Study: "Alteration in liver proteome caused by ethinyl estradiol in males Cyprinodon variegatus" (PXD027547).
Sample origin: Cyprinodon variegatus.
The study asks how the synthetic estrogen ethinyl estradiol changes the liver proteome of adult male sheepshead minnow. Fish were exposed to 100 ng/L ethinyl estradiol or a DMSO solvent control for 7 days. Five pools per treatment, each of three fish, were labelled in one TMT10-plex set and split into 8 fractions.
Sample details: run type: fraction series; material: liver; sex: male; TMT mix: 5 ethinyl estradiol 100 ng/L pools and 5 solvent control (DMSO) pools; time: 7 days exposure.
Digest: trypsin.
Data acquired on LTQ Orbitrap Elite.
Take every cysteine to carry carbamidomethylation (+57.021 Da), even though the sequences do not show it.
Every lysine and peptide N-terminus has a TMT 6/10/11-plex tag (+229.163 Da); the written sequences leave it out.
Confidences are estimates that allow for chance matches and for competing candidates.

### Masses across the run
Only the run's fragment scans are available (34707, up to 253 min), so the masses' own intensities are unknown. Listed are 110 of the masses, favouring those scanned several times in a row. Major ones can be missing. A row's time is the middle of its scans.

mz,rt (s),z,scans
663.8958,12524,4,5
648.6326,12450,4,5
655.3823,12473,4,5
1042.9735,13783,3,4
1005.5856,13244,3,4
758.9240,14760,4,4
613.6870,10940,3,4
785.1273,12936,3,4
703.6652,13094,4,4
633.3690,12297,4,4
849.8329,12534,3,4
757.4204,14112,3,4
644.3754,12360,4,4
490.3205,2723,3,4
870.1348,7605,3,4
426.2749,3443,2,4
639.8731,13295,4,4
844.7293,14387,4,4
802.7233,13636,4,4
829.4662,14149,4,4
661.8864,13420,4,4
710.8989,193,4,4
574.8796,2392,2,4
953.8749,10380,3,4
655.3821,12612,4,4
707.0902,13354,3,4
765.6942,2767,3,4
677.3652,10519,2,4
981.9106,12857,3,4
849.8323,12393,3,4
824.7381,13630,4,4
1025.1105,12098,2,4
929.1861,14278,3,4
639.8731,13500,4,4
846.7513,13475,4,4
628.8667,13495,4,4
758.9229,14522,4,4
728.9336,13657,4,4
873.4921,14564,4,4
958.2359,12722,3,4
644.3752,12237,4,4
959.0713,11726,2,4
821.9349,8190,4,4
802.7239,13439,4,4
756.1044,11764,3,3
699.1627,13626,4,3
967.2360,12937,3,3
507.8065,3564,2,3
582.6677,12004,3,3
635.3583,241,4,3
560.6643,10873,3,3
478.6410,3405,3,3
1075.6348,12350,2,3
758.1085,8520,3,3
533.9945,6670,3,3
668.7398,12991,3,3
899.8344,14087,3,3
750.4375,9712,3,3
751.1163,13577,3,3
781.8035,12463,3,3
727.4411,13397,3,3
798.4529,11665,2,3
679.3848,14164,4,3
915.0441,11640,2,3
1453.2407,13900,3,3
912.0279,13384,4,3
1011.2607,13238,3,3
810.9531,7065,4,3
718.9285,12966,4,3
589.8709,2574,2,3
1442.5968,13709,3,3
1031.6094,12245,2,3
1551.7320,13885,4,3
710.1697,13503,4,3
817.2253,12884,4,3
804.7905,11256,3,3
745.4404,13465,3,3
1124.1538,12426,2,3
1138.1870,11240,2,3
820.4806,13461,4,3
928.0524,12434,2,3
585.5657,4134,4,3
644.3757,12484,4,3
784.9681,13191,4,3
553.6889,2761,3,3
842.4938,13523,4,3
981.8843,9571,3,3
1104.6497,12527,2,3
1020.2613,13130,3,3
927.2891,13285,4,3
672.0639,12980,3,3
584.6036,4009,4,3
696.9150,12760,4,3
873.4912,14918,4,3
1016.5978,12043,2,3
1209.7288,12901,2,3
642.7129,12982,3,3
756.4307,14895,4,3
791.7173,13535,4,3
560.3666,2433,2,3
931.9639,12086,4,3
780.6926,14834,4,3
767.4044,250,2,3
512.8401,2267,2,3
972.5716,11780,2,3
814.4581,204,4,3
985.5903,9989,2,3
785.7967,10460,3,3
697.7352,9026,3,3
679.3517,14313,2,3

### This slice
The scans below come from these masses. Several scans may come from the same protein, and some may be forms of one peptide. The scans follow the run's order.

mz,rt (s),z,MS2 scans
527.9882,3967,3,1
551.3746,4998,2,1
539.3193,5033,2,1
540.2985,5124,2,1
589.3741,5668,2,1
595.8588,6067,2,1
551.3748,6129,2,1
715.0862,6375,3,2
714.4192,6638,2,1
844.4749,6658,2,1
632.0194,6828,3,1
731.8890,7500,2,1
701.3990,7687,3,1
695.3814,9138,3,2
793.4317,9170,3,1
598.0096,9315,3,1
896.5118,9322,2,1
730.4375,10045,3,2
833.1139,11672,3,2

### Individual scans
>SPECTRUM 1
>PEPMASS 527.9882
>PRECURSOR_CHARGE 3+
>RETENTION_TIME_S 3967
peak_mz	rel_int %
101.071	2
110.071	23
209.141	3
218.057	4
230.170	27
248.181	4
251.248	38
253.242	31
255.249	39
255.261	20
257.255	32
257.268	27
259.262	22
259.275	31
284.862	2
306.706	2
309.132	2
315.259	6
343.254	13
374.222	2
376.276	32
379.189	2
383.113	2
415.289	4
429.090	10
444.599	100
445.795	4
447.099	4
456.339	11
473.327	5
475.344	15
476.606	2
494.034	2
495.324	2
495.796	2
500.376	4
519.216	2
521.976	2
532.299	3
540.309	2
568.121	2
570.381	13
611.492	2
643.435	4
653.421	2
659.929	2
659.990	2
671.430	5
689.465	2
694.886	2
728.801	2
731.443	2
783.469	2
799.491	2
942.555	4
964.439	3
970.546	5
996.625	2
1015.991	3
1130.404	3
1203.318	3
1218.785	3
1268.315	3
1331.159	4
Suggested sequence: LINTQGNHVK (0.99)
From: Myosin, heavy chain 11a, smooth muscle (A0A3Q2CT38)
Explained peaks: y1 376.276; intact tag 230.170; Imm-H 110.071; y2 475.344; b1 343.254; b3 570.381; b2 456.339; a1 315.259; b7 970.546; b4 671.430; a4 643.435; a7 942.555; Imm-Q 101.071; y5 783.469; b5 799.491; GNH internal 309.132; b4-H2O 653.421; y3^2 306.706

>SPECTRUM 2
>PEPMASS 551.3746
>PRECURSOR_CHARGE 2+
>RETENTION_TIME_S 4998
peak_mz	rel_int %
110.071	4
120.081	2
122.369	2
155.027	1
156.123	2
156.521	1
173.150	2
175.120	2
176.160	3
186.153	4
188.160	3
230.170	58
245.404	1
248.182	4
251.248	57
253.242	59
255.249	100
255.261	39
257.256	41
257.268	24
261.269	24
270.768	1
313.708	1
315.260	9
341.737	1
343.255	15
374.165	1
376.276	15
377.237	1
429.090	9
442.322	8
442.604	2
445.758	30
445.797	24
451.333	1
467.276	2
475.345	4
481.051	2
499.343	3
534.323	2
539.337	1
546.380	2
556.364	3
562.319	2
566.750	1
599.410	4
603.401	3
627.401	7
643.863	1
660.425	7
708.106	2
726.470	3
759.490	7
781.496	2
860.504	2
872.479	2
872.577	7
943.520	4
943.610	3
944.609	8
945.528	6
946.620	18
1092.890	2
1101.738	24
Suggested sequence: LVGGAVK (0.90)
From: Ubiquitin protein ligase E3 component n-recognin 4 (A0A3Q2C923)
Explained peaks: intact tag 230.170; prec 1101.738; y1 376.276; b1 343.255; a1 315.260; b2 442.322; y5 660.425; b5 627.401; y6 759.490; y2 475.345; a5 599.410; b6 726.470; b4 556.364; y4 603.401; b3 499.343; y3 546.380

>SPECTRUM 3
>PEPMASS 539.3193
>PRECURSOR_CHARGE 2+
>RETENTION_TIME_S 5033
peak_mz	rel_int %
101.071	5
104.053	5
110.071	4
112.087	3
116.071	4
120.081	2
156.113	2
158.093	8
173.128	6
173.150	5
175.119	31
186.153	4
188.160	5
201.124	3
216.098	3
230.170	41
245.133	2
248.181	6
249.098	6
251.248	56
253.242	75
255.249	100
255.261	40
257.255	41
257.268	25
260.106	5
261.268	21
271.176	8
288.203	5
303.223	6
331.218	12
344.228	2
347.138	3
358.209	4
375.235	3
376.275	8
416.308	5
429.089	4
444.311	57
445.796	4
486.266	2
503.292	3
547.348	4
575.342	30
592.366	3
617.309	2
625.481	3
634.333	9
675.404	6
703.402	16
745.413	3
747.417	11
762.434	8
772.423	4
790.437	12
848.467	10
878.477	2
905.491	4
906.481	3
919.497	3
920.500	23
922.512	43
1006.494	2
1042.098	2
Suggested sequence: TLMQSIR (0.99)
From: UDP-glucuronosyltransferase 2C1-like (A0A3Q2CVJ1)
Explained peaks: intact tag 230.170; y1 175.119; b3 575.342; b4 703.402; b1 331.218; b5 790.437; y6 747.417; y5 634.333; y1-NH3 158.093; y2-NH3 271.176; a5 762.434; a4 675.404; a1 303.223; Imm-M 104.053; Imm-Q 101.071; y2 288.203; a2 416.308; y3-NH3 358.209; b5-H2O 772.423; a3 547.348; y4 503.292; y3 375.235; Imm-R-NH3 112.087; MQS internal 347.138; y4-NH3 486.266; y5-NH3 617.309

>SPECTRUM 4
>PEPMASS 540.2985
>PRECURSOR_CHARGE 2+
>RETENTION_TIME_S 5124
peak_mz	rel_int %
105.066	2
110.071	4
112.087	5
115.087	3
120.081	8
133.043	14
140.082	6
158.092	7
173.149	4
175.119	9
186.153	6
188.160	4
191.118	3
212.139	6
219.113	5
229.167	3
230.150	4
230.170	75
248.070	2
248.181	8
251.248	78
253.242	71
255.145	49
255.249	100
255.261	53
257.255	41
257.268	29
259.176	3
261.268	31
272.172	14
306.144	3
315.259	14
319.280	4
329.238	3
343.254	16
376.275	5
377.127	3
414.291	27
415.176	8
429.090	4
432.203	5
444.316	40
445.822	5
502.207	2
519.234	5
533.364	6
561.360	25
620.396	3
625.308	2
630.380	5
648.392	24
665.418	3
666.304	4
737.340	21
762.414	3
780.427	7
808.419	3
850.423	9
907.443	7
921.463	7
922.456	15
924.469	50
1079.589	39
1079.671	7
Suggested sequence: IAFSCPR (0.99)
From: Glyoxalase domain-containing protein 4 (A0A3Q2G1X4)
Explained peaks: intact tag 230.170; y2-NH3 255.145; prec 1079.589; b2 414.291; b3 561.360; b4 648.392; y6 737.340; b1 343.254; a1 315.259; Imm-C(cam) 133.043; y2 272.172; y1 175.119; Imm-F 120.081; y3-NH3 415.176; y1-NH3 158.092; a5 780.427; a3 533.364; b4-H2O 630.380; y3 432.203; y4 519.234; Imm-R-NH3 112.087; y5 666.304; a4 620.396; AFS internal 306.144; b5 808.419; y4-NH3 502.207

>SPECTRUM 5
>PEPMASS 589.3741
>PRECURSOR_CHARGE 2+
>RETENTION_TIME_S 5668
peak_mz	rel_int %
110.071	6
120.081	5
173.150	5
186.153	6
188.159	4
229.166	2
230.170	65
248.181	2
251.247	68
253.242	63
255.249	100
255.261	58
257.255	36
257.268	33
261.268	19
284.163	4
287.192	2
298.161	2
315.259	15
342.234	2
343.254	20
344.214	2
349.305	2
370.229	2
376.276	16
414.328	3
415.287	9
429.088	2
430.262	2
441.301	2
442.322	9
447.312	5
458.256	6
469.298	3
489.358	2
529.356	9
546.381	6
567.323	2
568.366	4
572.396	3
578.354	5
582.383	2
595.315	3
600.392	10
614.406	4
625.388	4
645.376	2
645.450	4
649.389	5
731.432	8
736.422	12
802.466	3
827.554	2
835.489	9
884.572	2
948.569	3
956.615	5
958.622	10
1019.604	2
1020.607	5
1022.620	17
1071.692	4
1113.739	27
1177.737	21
Suggested sequence: LVSAMAK (0.99)
From: Enoyl-CoA hydratase, mitochondrial (A0A3Q2FGB0)
Explained peaks: intact tag 230.170; prec 1177.737; b1 343.254; y1 376.276; a1 315.259; y5 736.422; b4 600.392; b2 442.322; b3 529.356; y6 835.489; b5 731.432; y3 578.354; y2 447.312; y4 649.389; a2 414.328; a4 572.396; b6 802.466; b4-H2O 582.383

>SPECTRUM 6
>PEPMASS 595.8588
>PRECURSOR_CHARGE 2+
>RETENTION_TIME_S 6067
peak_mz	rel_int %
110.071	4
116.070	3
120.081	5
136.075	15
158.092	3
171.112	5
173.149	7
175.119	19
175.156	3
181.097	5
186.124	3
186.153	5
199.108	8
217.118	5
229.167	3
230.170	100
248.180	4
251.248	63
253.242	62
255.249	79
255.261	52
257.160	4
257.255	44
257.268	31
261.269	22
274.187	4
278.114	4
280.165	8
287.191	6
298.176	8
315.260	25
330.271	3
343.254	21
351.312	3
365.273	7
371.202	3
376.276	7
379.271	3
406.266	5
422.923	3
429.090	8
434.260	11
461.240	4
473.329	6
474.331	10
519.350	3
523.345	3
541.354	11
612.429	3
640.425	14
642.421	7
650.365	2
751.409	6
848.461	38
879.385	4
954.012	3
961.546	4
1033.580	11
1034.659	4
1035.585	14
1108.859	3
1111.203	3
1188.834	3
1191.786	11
Suggested sequence: LPTVYNVR (0.99)
From: UDP-glucuronosyltransferase 2C1-like (A0A3Q2CVJ1)
Explained peaks: intact tag 230.170; y7 848.461; a1 315.260; b1 343.254; y1 175.119; Imm-Y 136.075; b4 640.425; b3 541.354; y6 751.409; y2-NH3 257.160; y2 274.187; a4 612.429; y1-NH3 158.092; y3-NH3 371.202; b3-H2O 523.345; y5 650.365

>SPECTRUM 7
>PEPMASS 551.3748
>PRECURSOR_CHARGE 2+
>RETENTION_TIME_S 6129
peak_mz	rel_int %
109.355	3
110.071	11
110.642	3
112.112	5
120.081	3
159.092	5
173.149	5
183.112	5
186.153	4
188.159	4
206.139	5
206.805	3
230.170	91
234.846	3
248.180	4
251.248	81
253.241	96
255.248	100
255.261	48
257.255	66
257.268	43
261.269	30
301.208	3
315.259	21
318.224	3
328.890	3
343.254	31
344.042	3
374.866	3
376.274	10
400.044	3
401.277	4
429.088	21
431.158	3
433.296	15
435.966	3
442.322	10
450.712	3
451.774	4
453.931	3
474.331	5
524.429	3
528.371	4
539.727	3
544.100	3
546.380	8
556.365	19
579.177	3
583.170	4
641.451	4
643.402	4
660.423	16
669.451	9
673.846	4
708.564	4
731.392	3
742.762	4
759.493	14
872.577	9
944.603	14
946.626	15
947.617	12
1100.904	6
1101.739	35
The same precursor as scan 2, but 19 min later. Shared peaks include scan 2's b1, b2, b4, y1, y3, y5 and y6.
Suggested sequence: LVGGAVK (0.85)
From: Ubiquitin protein ligase E3 component n-recognin 4 (A0A3Q2C923)
Explained peaks: intact tag 230.170; prec 1101.739; b1 343.254; a1 315.259; b4 556.365; y5 660.423; y6 759.493; y1 376.274; b2 442.322; y3 546.380; y3-H2O 528.371; y5-NH3 643.402

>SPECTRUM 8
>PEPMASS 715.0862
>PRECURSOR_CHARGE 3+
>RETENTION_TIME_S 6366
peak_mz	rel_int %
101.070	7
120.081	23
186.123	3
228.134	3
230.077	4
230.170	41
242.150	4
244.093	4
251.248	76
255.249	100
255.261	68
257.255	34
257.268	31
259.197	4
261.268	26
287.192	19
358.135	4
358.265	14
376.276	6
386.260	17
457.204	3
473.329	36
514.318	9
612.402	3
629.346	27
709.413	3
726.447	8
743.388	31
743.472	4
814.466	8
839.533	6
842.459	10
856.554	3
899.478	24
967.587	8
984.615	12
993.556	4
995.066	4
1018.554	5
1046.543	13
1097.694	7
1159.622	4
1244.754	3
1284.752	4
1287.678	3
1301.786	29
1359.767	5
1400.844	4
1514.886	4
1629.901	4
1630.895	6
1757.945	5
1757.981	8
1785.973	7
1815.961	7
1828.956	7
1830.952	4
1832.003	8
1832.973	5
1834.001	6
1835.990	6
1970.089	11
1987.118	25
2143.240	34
Suggested sequence: GVQN[+0.9840]NVGFIQLNRPK (0.98)
From: Enoyl-CoA hydratase, mitochondrial (A0A3Q2FGB0)
Explained peaks: intact tag 230.170; y2 473.329; prec 2143.240; b5 743.388; y9 1301.786; b4 629.346; b7 899.478; Imm-F 120.081; b1 287.192; b2 386.260; a2 358.265; b8 1046.543; y6 984.615; b6 842.459; b3 514.318; a6 814.466; y13 1757.981; y4-NH3 726.447; y6-NH3 967.587; Imm-Q 101.070; y7 1097.694; y5-NH3 839.533; y1 376.276; a8 1018.554; a1 259.197; y11 1514.886; y9-NH3 1284.752; y10 1400.844; QN[+0.9840]N internal 358.135; y4 743.472; b9 1159.622; y8 1244.754; y5 856.554; prec-NH3^3 709.413; y3-NH3 612.402; b10 1287.678; VQN[+0.9840]N internal 457.204

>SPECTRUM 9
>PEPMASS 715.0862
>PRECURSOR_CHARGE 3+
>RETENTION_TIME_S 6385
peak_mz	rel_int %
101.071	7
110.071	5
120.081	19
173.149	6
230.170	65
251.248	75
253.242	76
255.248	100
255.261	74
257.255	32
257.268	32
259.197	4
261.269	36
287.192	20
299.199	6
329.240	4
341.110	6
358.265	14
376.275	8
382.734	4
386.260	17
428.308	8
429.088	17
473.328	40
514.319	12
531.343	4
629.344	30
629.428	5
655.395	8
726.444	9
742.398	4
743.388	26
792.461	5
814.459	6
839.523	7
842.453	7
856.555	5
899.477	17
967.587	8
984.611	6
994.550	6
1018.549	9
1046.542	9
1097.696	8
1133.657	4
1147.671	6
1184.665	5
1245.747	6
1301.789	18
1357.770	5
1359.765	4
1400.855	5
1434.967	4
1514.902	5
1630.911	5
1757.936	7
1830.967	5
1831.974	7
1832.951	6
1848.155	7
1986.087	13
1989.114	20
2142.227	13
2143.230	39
The same precursor as scan 8 and at about the same time. Shared peaks include scan 8's y1, y2, y5, y6, y7, y9, y10 and y11.
Suggested sequence: GVQN[+0.9840]NVGFIQLNRPK (0.98)
From: Enoyl-CoA hydratase, mitochondrial (A0A3Q2FGB0)
Explained peaks: intact tag 230.170; y2 473.328; prec 2143.230; b4 629.344; b5 743.388; b1 287.192; Imm-F 120.081; y9 1301.789; b7 899.477; b2 386.260; a2 358.265; b3 514.319; a8 1018.549; y4-NH3 726.444; b8 1046.542; y7 1097.696; y6-NH3 967.587; y1 376.275; Imm-Q 101.071; b6 842.453; y5-NH3 839.523; y6 984.611; a6 814.459; y10 1400.855; y5 856.555; y3 629.428; y11 1514.902; a1 259.197

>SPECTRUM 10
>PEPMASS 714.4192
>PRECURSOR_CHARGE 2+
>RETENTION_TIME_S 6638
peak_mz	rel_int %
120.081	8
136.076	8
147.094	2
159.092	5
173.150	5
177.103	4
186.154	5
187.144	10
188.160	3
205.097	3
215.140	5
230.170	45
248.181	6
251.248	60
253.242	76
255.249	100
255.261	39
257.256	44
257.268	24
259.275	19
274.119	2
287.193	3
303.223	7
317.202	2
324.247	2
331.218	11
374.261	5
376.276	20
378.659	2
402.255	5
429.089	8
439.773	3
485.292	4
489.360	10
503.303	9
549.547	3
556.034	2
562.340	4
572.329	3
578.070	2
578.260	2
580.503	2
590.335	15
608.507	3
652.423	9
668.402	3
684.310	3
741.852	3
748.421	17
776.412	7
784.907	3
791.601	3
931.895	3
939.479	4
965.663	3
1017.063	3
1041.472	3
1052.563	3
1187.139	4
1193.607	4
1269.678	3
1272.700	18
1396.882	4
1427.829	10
Suggested sequence: TATSWYIK (0.99)
From: UDP-glucuronosyltransferase 2C1-like (A0A3Q2CVJ1)
Explained peaks: intact tag 230.170; y1 376.276; a5 748.421; b4 590.335; b1 331.218; prec 1427.829; y2 489.360; b3 503.303; y3 652.423; Imm-Y 136.076; b5 776.412; a1 303.223; Imm-W 159.092; a2 374.261; b2 402.255; a4 562.340; b3-H2O 485.292; b6 939.479; b7 1052.563; b4-H2O 572.329

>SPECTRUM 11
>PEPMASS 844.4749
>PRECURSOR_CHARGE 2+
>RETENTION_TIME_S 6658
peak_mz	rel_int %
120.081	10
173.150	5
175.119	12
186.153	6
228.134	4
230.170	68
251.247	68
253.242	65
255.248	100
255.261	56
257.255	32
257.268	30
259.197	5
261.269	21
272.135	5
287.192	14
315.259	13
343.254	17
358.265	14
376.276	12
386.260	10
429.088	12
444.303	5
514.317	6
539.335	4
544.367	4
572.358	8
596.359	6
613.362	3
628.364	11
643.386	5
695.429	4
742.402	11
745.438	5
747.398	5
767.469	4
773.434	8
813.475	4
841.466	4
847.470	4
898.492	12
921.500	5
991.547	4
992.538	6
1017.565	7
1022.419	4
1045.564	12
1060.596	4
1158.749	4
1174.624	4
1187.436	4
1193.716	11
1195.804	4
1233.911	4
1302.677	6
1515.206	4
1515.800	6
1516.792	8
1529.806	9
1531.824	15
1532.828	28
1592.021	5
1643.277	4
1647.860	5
Against scan 8, the neutral mass is about 455.30 Da lighter. Recurring here: scan 8's b1, b2 and b3. Shifted by that mass: scan 8's y13 to 1302.677 (y11 here).
Suggested sequence: GVQNNVGFIQLNR (0.99)
From: Enoyl-CoA hydratase, mitochondrial (A0A3Q2FGB0)
Explained peaks: intact tag 230.170; a2 358.265; b1 287.192; y1 175.119; b8 1045.564; b7 898.492; b5 742.402; b4 628.364; b2 386.260; Imm-F 120.081; y6-NH3 773.434; a8 1017.565; y11 1302.677; b3 514.317; a1 259.197; y2-NH3 272.135; y5 643.386; a6 813.475; y10 1174.624; b6 841.466; y7 847.470; y9 1060.596

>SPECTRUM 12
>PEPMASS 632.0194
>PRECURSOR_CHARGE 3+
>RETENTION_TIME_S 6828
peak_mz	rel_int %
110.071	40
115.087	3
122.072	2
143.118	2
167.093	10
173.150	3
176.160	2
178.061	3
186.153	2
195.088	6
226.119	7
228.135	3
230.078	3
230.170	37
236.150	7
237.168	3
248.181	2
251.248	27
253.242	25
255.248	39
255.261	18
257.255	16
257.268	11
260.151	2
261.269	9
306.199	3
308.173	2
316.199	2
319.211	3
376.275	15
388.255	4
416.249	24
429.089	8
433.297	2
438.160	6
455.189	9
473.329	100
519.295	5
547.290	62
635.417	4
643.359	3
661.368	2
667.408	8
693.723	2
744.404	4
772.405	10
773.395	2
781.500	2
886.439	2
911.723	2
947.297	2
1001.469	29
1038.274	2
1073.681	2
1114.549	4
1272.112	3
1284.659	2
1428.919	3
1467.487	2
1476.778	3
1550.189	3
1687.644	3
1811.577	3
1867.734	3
Suggested sequence: WMPQNDLLGHPK (0.99)
From: UDP-glucuronosyltransferase 2C1-like (A0A3Q2CVJ1)
Explained peaks: y2 473.329; b2 547.290; Imm-H 110.071; intact tag 230.170; b6 1001.469; b1 416.249; y1 376.275; GH-CO internal 167.093; b4 772.405; PQND internal 455.189; y4 667.408; PQ internal 226.119; GH internal 195.088; a2 519.295; b7 1114.549; a1 388.255; a4 744.404; ND internal 230.078; y2^2 237.168; LGH internal 308.173; b5 886.439; b9 1284.659

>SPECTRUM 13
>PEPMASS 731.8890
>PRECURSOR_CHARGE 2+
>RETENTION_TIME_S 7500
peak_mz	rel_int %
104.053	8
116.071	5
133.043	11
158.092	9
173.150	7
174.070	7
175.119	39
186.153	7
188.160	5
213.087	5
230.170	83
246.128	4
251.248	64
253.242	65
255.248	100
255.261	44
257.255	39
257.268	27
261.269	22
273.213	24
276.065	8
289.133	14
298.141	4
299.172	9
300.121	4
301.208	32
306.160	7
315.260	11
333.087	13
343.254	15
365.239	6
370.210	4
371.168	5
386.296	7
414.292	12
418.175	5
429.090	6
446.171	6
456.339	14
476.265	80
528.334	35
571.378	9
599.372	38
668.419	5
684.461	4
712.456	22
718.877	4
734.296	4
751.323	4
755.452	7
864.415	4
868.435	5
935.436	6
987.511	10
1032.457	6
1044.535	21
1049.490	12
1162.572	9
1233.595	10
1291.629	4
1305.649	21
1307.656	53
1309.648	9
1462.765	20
Suggested sequence: ALNALCDGLMR (0.99)
From: Enoyl-CoA hydratase, mitochondrial (A0A3Q2FGB0)
Explained peaks: intact tag 230.170; y4 476.265; y1 175.119; b4 599.372; b3 528.334; b1 301.208; a1 273.213; b5 712.456; b8 1044.535; prec 1462.765; y2-NH3 289.133; CDG internal 333.087; b2 414.292; y9 1049.490; Imm-C(cam) 133.043; b7 987.511; y10 1162.572; y1-NH3 158.092; LNA internal 299.172; a4 571.378; Imm-M 104.053; y2 306.160; a2 386.296; y9-NH3 1032.457; y8 935.436; LCDG internal 446.171; y7 864.415; a5 684.461; y6 751.323; y6-NH3 734.296

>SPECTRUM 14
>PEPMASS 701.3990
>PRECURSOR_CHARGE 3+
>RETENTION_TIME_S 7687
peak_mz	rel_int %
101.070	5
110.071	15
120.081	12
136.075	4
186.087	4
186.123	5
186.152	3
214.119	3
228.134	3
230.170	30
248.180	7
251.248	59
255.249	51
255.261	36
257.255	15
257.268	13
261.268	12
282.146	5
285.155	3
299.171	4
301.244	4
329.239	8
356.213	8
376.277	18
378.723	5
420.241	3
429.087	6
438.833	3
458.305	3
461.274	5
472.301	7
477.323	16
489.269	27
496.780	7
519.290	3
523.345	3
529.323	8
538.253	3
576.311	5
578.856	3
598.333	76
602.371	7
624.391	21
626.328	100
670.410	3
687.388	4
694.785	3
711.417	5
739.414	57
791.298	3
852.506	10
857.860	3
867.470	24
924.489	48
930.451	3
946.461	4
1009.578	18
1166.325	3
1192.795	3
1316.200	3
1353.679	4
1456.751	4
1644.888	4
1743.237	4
Suggested sequence: VCHLQGINVIDFTK (0.99)
From: Myosin, heavy chain 11a, smooth muscle (A0A3Q2CT38)
Explained peaks: b3 626.328; a3 598.333; b4 739.414; b6 924.489; intact tag 230.170; b2 489.269; b5 867.470; y3 624.391; y1 376.277; y2 477.323; Imm-H 110.071; Imm-F 120.081; y5 852.506; b1 329.239; NV-CO internal 186.123; a4 711.417; Imm-Q 101.070; b8^2 576.311; a2 461.274; LQG internal 299.171; QG internal 186.087; a1 301.244; b7^2 519.290; NV internal 214.119; IN internal 228.134; GIN internal 285.155

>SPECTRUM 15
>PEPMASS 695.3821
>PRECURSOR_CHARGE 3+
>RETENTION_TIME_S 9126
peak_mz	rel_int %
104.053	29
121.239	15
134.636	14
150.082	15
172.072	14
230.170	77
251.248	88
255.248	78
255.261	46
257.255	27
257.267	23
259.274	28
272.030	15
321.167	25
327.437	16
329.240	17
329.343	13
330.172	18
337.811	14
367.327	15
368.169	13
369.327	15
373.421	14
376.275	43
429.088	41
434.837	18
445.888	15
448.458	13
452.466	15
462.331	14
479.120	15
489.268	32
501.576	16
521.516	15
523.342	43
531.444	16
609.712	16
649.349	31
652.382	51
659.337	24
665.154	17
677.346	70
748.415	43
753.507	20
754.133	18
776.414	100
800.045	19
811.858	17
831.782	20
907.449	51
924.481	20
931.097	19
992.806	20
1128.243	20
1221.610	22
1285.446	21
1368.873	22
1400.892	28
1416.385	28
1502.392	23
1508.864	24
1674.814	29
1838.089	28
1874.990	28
Suggested sequence: VCSTVMQLGNIEFK (0.99)
From: Myosin, heavy chain 11a, smooth muscle (A0A3Q2CT38)
Explained peaks: b5 776.414; intact tag 230.170; b4 677.346; b6 907.449; y3 652.382; y2 523.342; y1 376.275; a5 748.415; b2 489.268; a4 649.349; Imm-M 104.053; b4-H2O 659.337; b1 329.240

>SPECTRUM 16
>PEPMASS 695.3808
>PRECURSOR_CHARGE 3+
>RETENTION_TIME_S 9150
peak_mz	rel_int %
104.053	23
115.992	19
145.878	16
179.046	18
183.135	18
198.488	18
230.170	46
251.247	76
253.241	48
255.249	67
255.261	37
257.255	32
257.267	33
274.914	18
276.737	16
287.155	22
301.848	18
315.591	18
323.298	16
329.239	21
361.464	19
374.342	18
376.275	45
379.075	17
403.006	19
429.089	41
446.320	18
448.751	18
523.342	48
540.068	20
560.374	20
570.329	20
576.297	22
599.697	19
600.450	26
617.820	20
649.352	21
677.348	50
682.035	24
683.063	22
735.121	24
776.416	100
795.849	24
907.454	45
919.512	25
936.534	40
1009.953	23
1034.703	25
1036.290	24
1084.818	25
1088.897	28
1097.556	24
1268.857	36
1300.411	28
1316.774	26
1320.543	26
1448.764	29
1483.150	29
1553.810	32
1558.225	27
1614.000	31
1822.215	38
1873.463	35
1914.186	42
Same precursor as scan 15 and at about the same time. The peaks in common include that scan's b1, b4, b5, b6, y1 and y2.
Suggested sequence: VCSTVMQLGNIEFK (0.99)
From: Myosin, heavy chain 11a, smooth muscle (A0A3Q2CT38)
Explained peaks: b5 776.416; b4 677.348; y2 523.342; intact tag 230.170; y1 376.275; b6 907.454; y6 936.534; y6-NH3 919.512; Imm-M 104.053; b3 576.297; a4 649.352; b1 329.239

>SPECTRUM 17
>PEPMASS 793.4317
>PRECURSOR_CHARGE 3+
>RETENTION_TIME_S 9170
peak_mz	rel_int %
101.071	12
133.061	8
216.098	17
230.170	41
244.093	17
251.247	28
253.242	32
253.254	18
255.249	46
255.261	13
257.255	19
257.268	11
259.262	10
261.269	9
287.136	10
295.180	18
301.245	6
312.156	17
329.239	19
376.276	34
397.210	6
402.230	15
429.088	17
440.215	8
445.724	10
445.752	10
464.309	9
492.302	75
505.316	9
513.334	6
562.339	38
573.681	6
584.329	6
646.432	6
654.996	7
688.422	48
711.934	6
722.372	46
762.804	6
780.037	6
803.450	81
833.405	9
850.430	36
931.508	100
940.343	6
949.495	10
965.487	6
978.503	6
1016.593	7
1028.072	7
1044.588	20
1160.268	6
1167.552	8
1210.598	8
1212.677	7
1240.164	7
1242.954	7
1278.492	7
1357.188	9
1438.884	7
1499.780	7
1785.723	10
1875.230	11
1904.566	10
Suggested sequence: VYPVDQLVSQAVQCGEK (0.99)
From: Enoyl-CoA hydratase, mitochondrial (A0A3Q2FGB0)
Explained peaks: b6 931.508; b5 803.450; b2 492.302; b4 688.422; y4 722.372; intact tag 230.170; y3 562.339; y5 850.430; y1 376.276; b7 1044.588; b1 329.239; DQ internal 244.093; PVD internal 312.156; SQ internal 216.098; Imm-Q 101.071; SQA internal 287.136; y6 949.495; y5-NH3 833.405; y2 505.316; a2 464.309; PVDQ internal 440.215; a7 1016.593; b9-H2O 1212.677; a1 301.245

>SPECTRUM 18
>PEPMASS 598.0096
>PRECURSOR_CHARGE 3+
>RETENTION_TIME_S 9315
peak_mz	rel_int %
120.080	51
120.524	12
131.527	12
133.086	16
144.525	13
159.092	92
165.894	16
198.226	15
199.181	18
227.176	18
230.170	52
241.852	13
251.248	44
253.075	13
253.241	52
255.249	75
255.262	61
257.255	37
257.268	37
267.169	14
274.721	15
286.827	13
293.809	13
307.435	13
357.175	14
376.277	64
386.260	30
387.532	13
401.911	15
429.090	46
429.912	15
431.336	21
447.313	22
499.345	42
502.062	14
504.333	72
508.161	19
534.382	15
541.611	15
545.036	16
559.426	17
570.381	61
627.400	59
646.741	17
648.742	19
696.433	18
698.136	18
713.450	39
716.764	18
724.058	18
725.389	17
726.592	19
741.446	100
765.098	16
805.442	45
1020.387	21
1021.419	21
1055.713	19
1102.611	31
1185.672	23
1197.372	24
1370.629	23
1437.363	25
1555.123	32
Suggested sequence: GVLAGNVFDWGAK (0.99)
From: 4'-phosphopantetheine phosphatase (A0A3Q2FFA9)
Explained peaks: b6 741.446; Imm-W 159.092; y3 504.333; y1 376.277; b4 570.381; b5 627.400; intact tag 230.170; Imm-F 120.080; y5 805.442; b3 499.345; a6 713.450; b9 1102.611; b2 386.260; y2 447.313

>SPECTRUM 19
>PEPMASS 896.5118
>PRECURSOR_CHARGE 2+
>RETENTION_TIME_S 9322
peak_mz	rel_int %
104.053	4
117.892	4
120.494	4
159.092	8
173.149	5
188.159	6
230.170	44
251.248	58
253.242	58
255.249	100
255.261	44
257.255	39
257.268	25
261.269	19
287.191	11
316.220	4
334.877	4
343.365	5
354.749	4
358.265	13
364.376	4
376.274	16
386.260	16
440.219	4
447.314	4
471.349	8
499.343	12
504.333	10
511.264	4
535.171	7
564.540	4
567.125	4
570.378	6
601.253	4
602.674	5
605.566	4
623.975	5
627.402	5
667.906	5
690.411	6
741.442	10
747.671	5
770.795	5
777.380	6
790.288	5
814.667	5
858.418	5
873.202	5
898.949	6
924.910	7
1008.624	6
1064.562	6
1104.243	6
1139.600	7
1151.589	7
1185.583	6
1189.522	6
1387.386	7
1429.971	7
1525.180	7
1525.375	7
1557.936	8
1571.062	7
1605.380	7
Same neutral mass as scan 18, in a different charge state and at about the same time. Recurring here: scan 18's b2, b3, b4, b5, b6, y1, y2 and y3.
Suggested sequence: GVLAGNVFDWGAK (0.99)
From: 4'-phosphopantetheine phosphatase (A0A3Q2FFA9)
Explained peaks: intact tag 230.170; y1 376.274; b2 386.260; a2 358.265; b3 499.343; b1 287.191; y3 504.333; b6 741.442; a3 471.349; Imm-W 159.092; y4 690.411; b4 570.378; b5 627.402; y2 447.314

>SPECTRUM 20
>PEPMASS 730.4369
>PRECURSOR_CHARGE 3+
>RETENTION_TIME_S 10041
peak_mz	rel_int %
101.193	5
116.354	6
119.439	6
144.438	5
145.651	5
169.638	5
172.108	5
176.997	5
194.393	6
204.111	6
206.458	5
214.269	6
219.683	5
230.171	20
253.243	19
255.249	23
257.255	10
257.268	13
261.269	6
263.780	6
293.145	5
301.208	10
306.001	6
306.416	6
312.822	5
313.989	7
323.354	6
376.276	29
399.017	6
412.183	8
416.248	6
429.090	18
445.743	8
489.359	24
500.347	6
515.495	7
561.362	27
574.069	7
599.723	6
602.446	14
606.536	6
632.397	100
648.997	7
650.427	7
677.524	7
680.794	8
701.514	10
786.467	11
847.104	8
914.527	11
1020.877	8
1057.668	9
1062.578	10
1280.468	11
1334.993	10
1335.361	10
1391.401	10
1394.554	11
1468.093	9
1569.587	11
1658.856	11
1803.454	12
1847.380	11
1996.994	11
Suggested sequence: AFLAPGQESSSLAVLLK (0.99)
From: Dynactin subunit 1 (A0A3Q2CP40)
Explained peaks: b4 632.397; y1 376.276; b3 561.362; y2 489.359; intact tag 230.171; y3 602.446; b7 914.527; b6 786.467; b1 301.208; y4 701.514; PGQE internal 412.183

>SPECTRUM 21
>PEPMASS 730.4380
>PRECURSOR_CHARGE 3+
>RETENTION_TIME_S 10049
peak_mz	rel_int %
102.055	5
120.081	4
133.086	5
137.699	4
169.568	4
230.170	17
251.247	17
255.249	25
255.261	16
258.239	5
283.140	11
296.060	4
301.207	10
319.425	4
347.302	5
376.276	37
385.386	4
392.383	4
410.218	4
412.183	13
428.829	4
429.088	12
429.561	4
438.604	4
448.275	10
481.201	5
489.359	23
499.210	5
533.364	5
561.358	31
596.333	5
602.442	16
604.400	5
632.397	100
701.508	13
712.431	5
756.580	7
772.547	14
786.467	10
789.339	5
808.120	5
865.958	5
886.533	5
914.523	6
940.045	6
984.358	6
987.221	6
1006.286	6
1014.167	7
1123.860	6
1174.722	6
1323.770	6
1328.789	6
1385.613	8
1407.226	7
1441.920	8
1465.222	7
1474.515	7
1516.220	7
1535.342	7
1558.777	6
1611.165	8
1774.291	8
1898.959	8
Same precursor as scan 20 and at about the same time. Recurring here: that scan's b3, b4, b6, b7, y1, y2, y3 and y4.
Suggested sequence: AFLAPGQESSSLAVLLK (0.99)
From: Dynactin subunit 1 (A0A3Q2CP40)
Explained peaks: b4 632.397; y1 376.276; b3 561.358; y2 489.359; intact tag 230.170; y3 602.442; y5 772.547; PGQE internal 412.183; y4 701.508; PGQ internal 283.140; b2 448.275; b1 301.207; b6 786.467; b7 914.523; PGQES internal 499.210; a7 886.533; a3 533.364; a4 604.400; Imm-E 102.055; Imm-F 120.081

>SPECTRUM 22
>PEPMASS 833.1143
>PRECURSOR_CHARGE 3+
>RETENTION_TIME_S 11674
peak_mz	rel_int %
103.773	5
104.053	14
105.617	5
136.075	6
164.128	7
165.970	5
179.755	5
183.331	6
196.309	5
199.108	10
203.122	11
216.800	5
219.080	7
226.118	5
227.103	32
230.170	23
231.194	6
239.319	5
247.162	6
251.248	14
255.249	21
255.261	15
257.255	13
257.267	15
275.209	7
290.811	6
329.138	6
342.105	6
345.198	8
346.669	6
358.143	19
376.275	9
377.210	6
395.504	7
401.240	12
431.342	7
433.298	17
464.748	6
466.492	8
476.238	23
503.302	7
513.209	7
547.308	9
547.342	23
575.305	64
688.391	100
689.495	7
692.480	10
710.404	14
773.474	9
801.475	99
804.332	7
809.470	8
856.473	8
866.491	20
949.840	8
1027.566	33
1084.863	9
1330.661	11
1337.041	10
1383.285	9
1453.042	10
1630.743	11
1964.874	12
Suggested sequence: DMVILPEMVGSMVGVYNGK (0.99)
From: 40S ribosomal protein S15 (A0A3Q2EC56)
Explained peaks: b4 688.391; b5 801.475; b3 575.305; b7 1027.566; PE internal 227.103; intact tag 230.170; b2 476.238; y3 547.342; y6 866.491; PEM internal 358.143; y2 433.298; y4 710.404; Imm-M 104.053; PE-CO internal 199.108; y1 376.275; a3 547.308; a5 773.474; y5 809.470; b1 345.198; SM internal 219.080; Imm-Y 136.075

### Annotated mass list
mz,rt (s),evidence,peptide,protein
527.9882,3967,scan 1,LINTQGNHVK,"Myosin, heavy chain 11a, smooth muscle (A0A3Q2CT38)"
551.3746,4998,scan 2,LVGGAVK,Ubiquitin protein ligase E3 component n-recognin 4 (A0A3Q2C923)
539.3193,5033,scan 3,TLMQSIR,UDP-glucuronosyltransferase 2C1-like (A0A3Q2CVJ1)
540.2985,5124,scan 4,IAFSCPR,Glyoxalase domain-containing protein 4 (A0A3Q2G1X4)
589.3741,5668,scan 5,LVSAMAK,"Enoyl-CoA hydratase, mitochondrial (A0A3Q2FGB0)"
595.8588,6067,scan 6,LPTVYNVR,UDP-glucuronosyltransferase 2C1-like (A0A3Q2CVJ1)
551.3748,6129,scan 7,LVGGAVK,Ubiquitin protein ligase E3 component n-recognin 4 (A0A3Q2C923)
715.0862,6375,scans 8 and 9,GVQN[+0.9840]NVGFIQLNRPK,"Enoyl-CoA hydratase, mitochondrial (A0A3Q2FGB0)"
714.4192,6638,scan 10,TATSWYIK,UDP-glucuronosyltransferase 2C1-like (A0A3Q2CVJ1)
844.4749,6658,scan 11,GVQNNVGFIQLNR,"Enoyl-CoA hydratase, mitochondrial (A0A3Q2FGB0)"
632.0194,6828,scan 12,WMPQNDLLGHPK,UDP-glucuronosyltransferase 2C1-like (A0A3Q2CVJ1)
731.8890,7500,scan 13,ALNALCDGLMR,"Enoyl-CoA hydratase, mitochondrial (A0A3Q2FGB0)"
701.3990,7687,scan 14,VCHLQGINVIDFTK,"Myosin, heavy chain 11a, smooth muscle (A0A3Q2CT38)"
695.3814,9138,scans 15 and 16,VCSTVMQLGNIEFK,"Myosin, heavy chain 11a, smooth muscle (A0A3Q2CT38)"
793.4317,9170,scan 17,VYPVDQLVSQAVQCGEK,"Enoyl-CoA hydratase, mitochondrial (A0A3Q2FGB0)"
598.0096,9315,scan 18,GVLAGNVFDWGAK,4'-phosphopantetheine phosphatase (A0A3Q2FFA9)
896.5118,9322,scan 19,GVLAGNVFDWGAK,4'-phosphopantetheine phosphatase (A0A3Q2FFA9)
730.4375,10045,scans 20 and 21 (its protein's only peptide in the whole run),AFLAPGQESSSLAVLLK,Dynactin subunit 1 (A0A3Q2CP40) (rests on one peptide)
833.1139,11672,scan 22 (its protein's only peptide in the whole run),DMVILPEMVGSMVGVYNGK,40S ribosomal protein S15 (A0A3Q2EC56) (rests on one peptide)

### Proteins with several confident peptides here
- Scans 1, 14, 15 and 16: 3 peptides of Myosin, heavy chain 11a, smooth muscle (A0A3Q2CT38). These scans cover residues 346-359, 378-391 and 550-559 of its 1961 residues.
- Scans 3, 6, 10 and 12: 4 peptides of UDP-glucuronosyltransferase 2C1-like (A0A3Q2CVJ1). These scans cover residues 74-81, 155-161, 186-193 and 374-385 of its 546 residues.
- Scans 5, 8, 9, 11, 13 and 17: 5 peptides of Enoyl-CoA hydratase, mitochondrial (A0A3Q2FGB0). These scans cover residues 43-68, 213-229 and 236-242 of its 291 residues.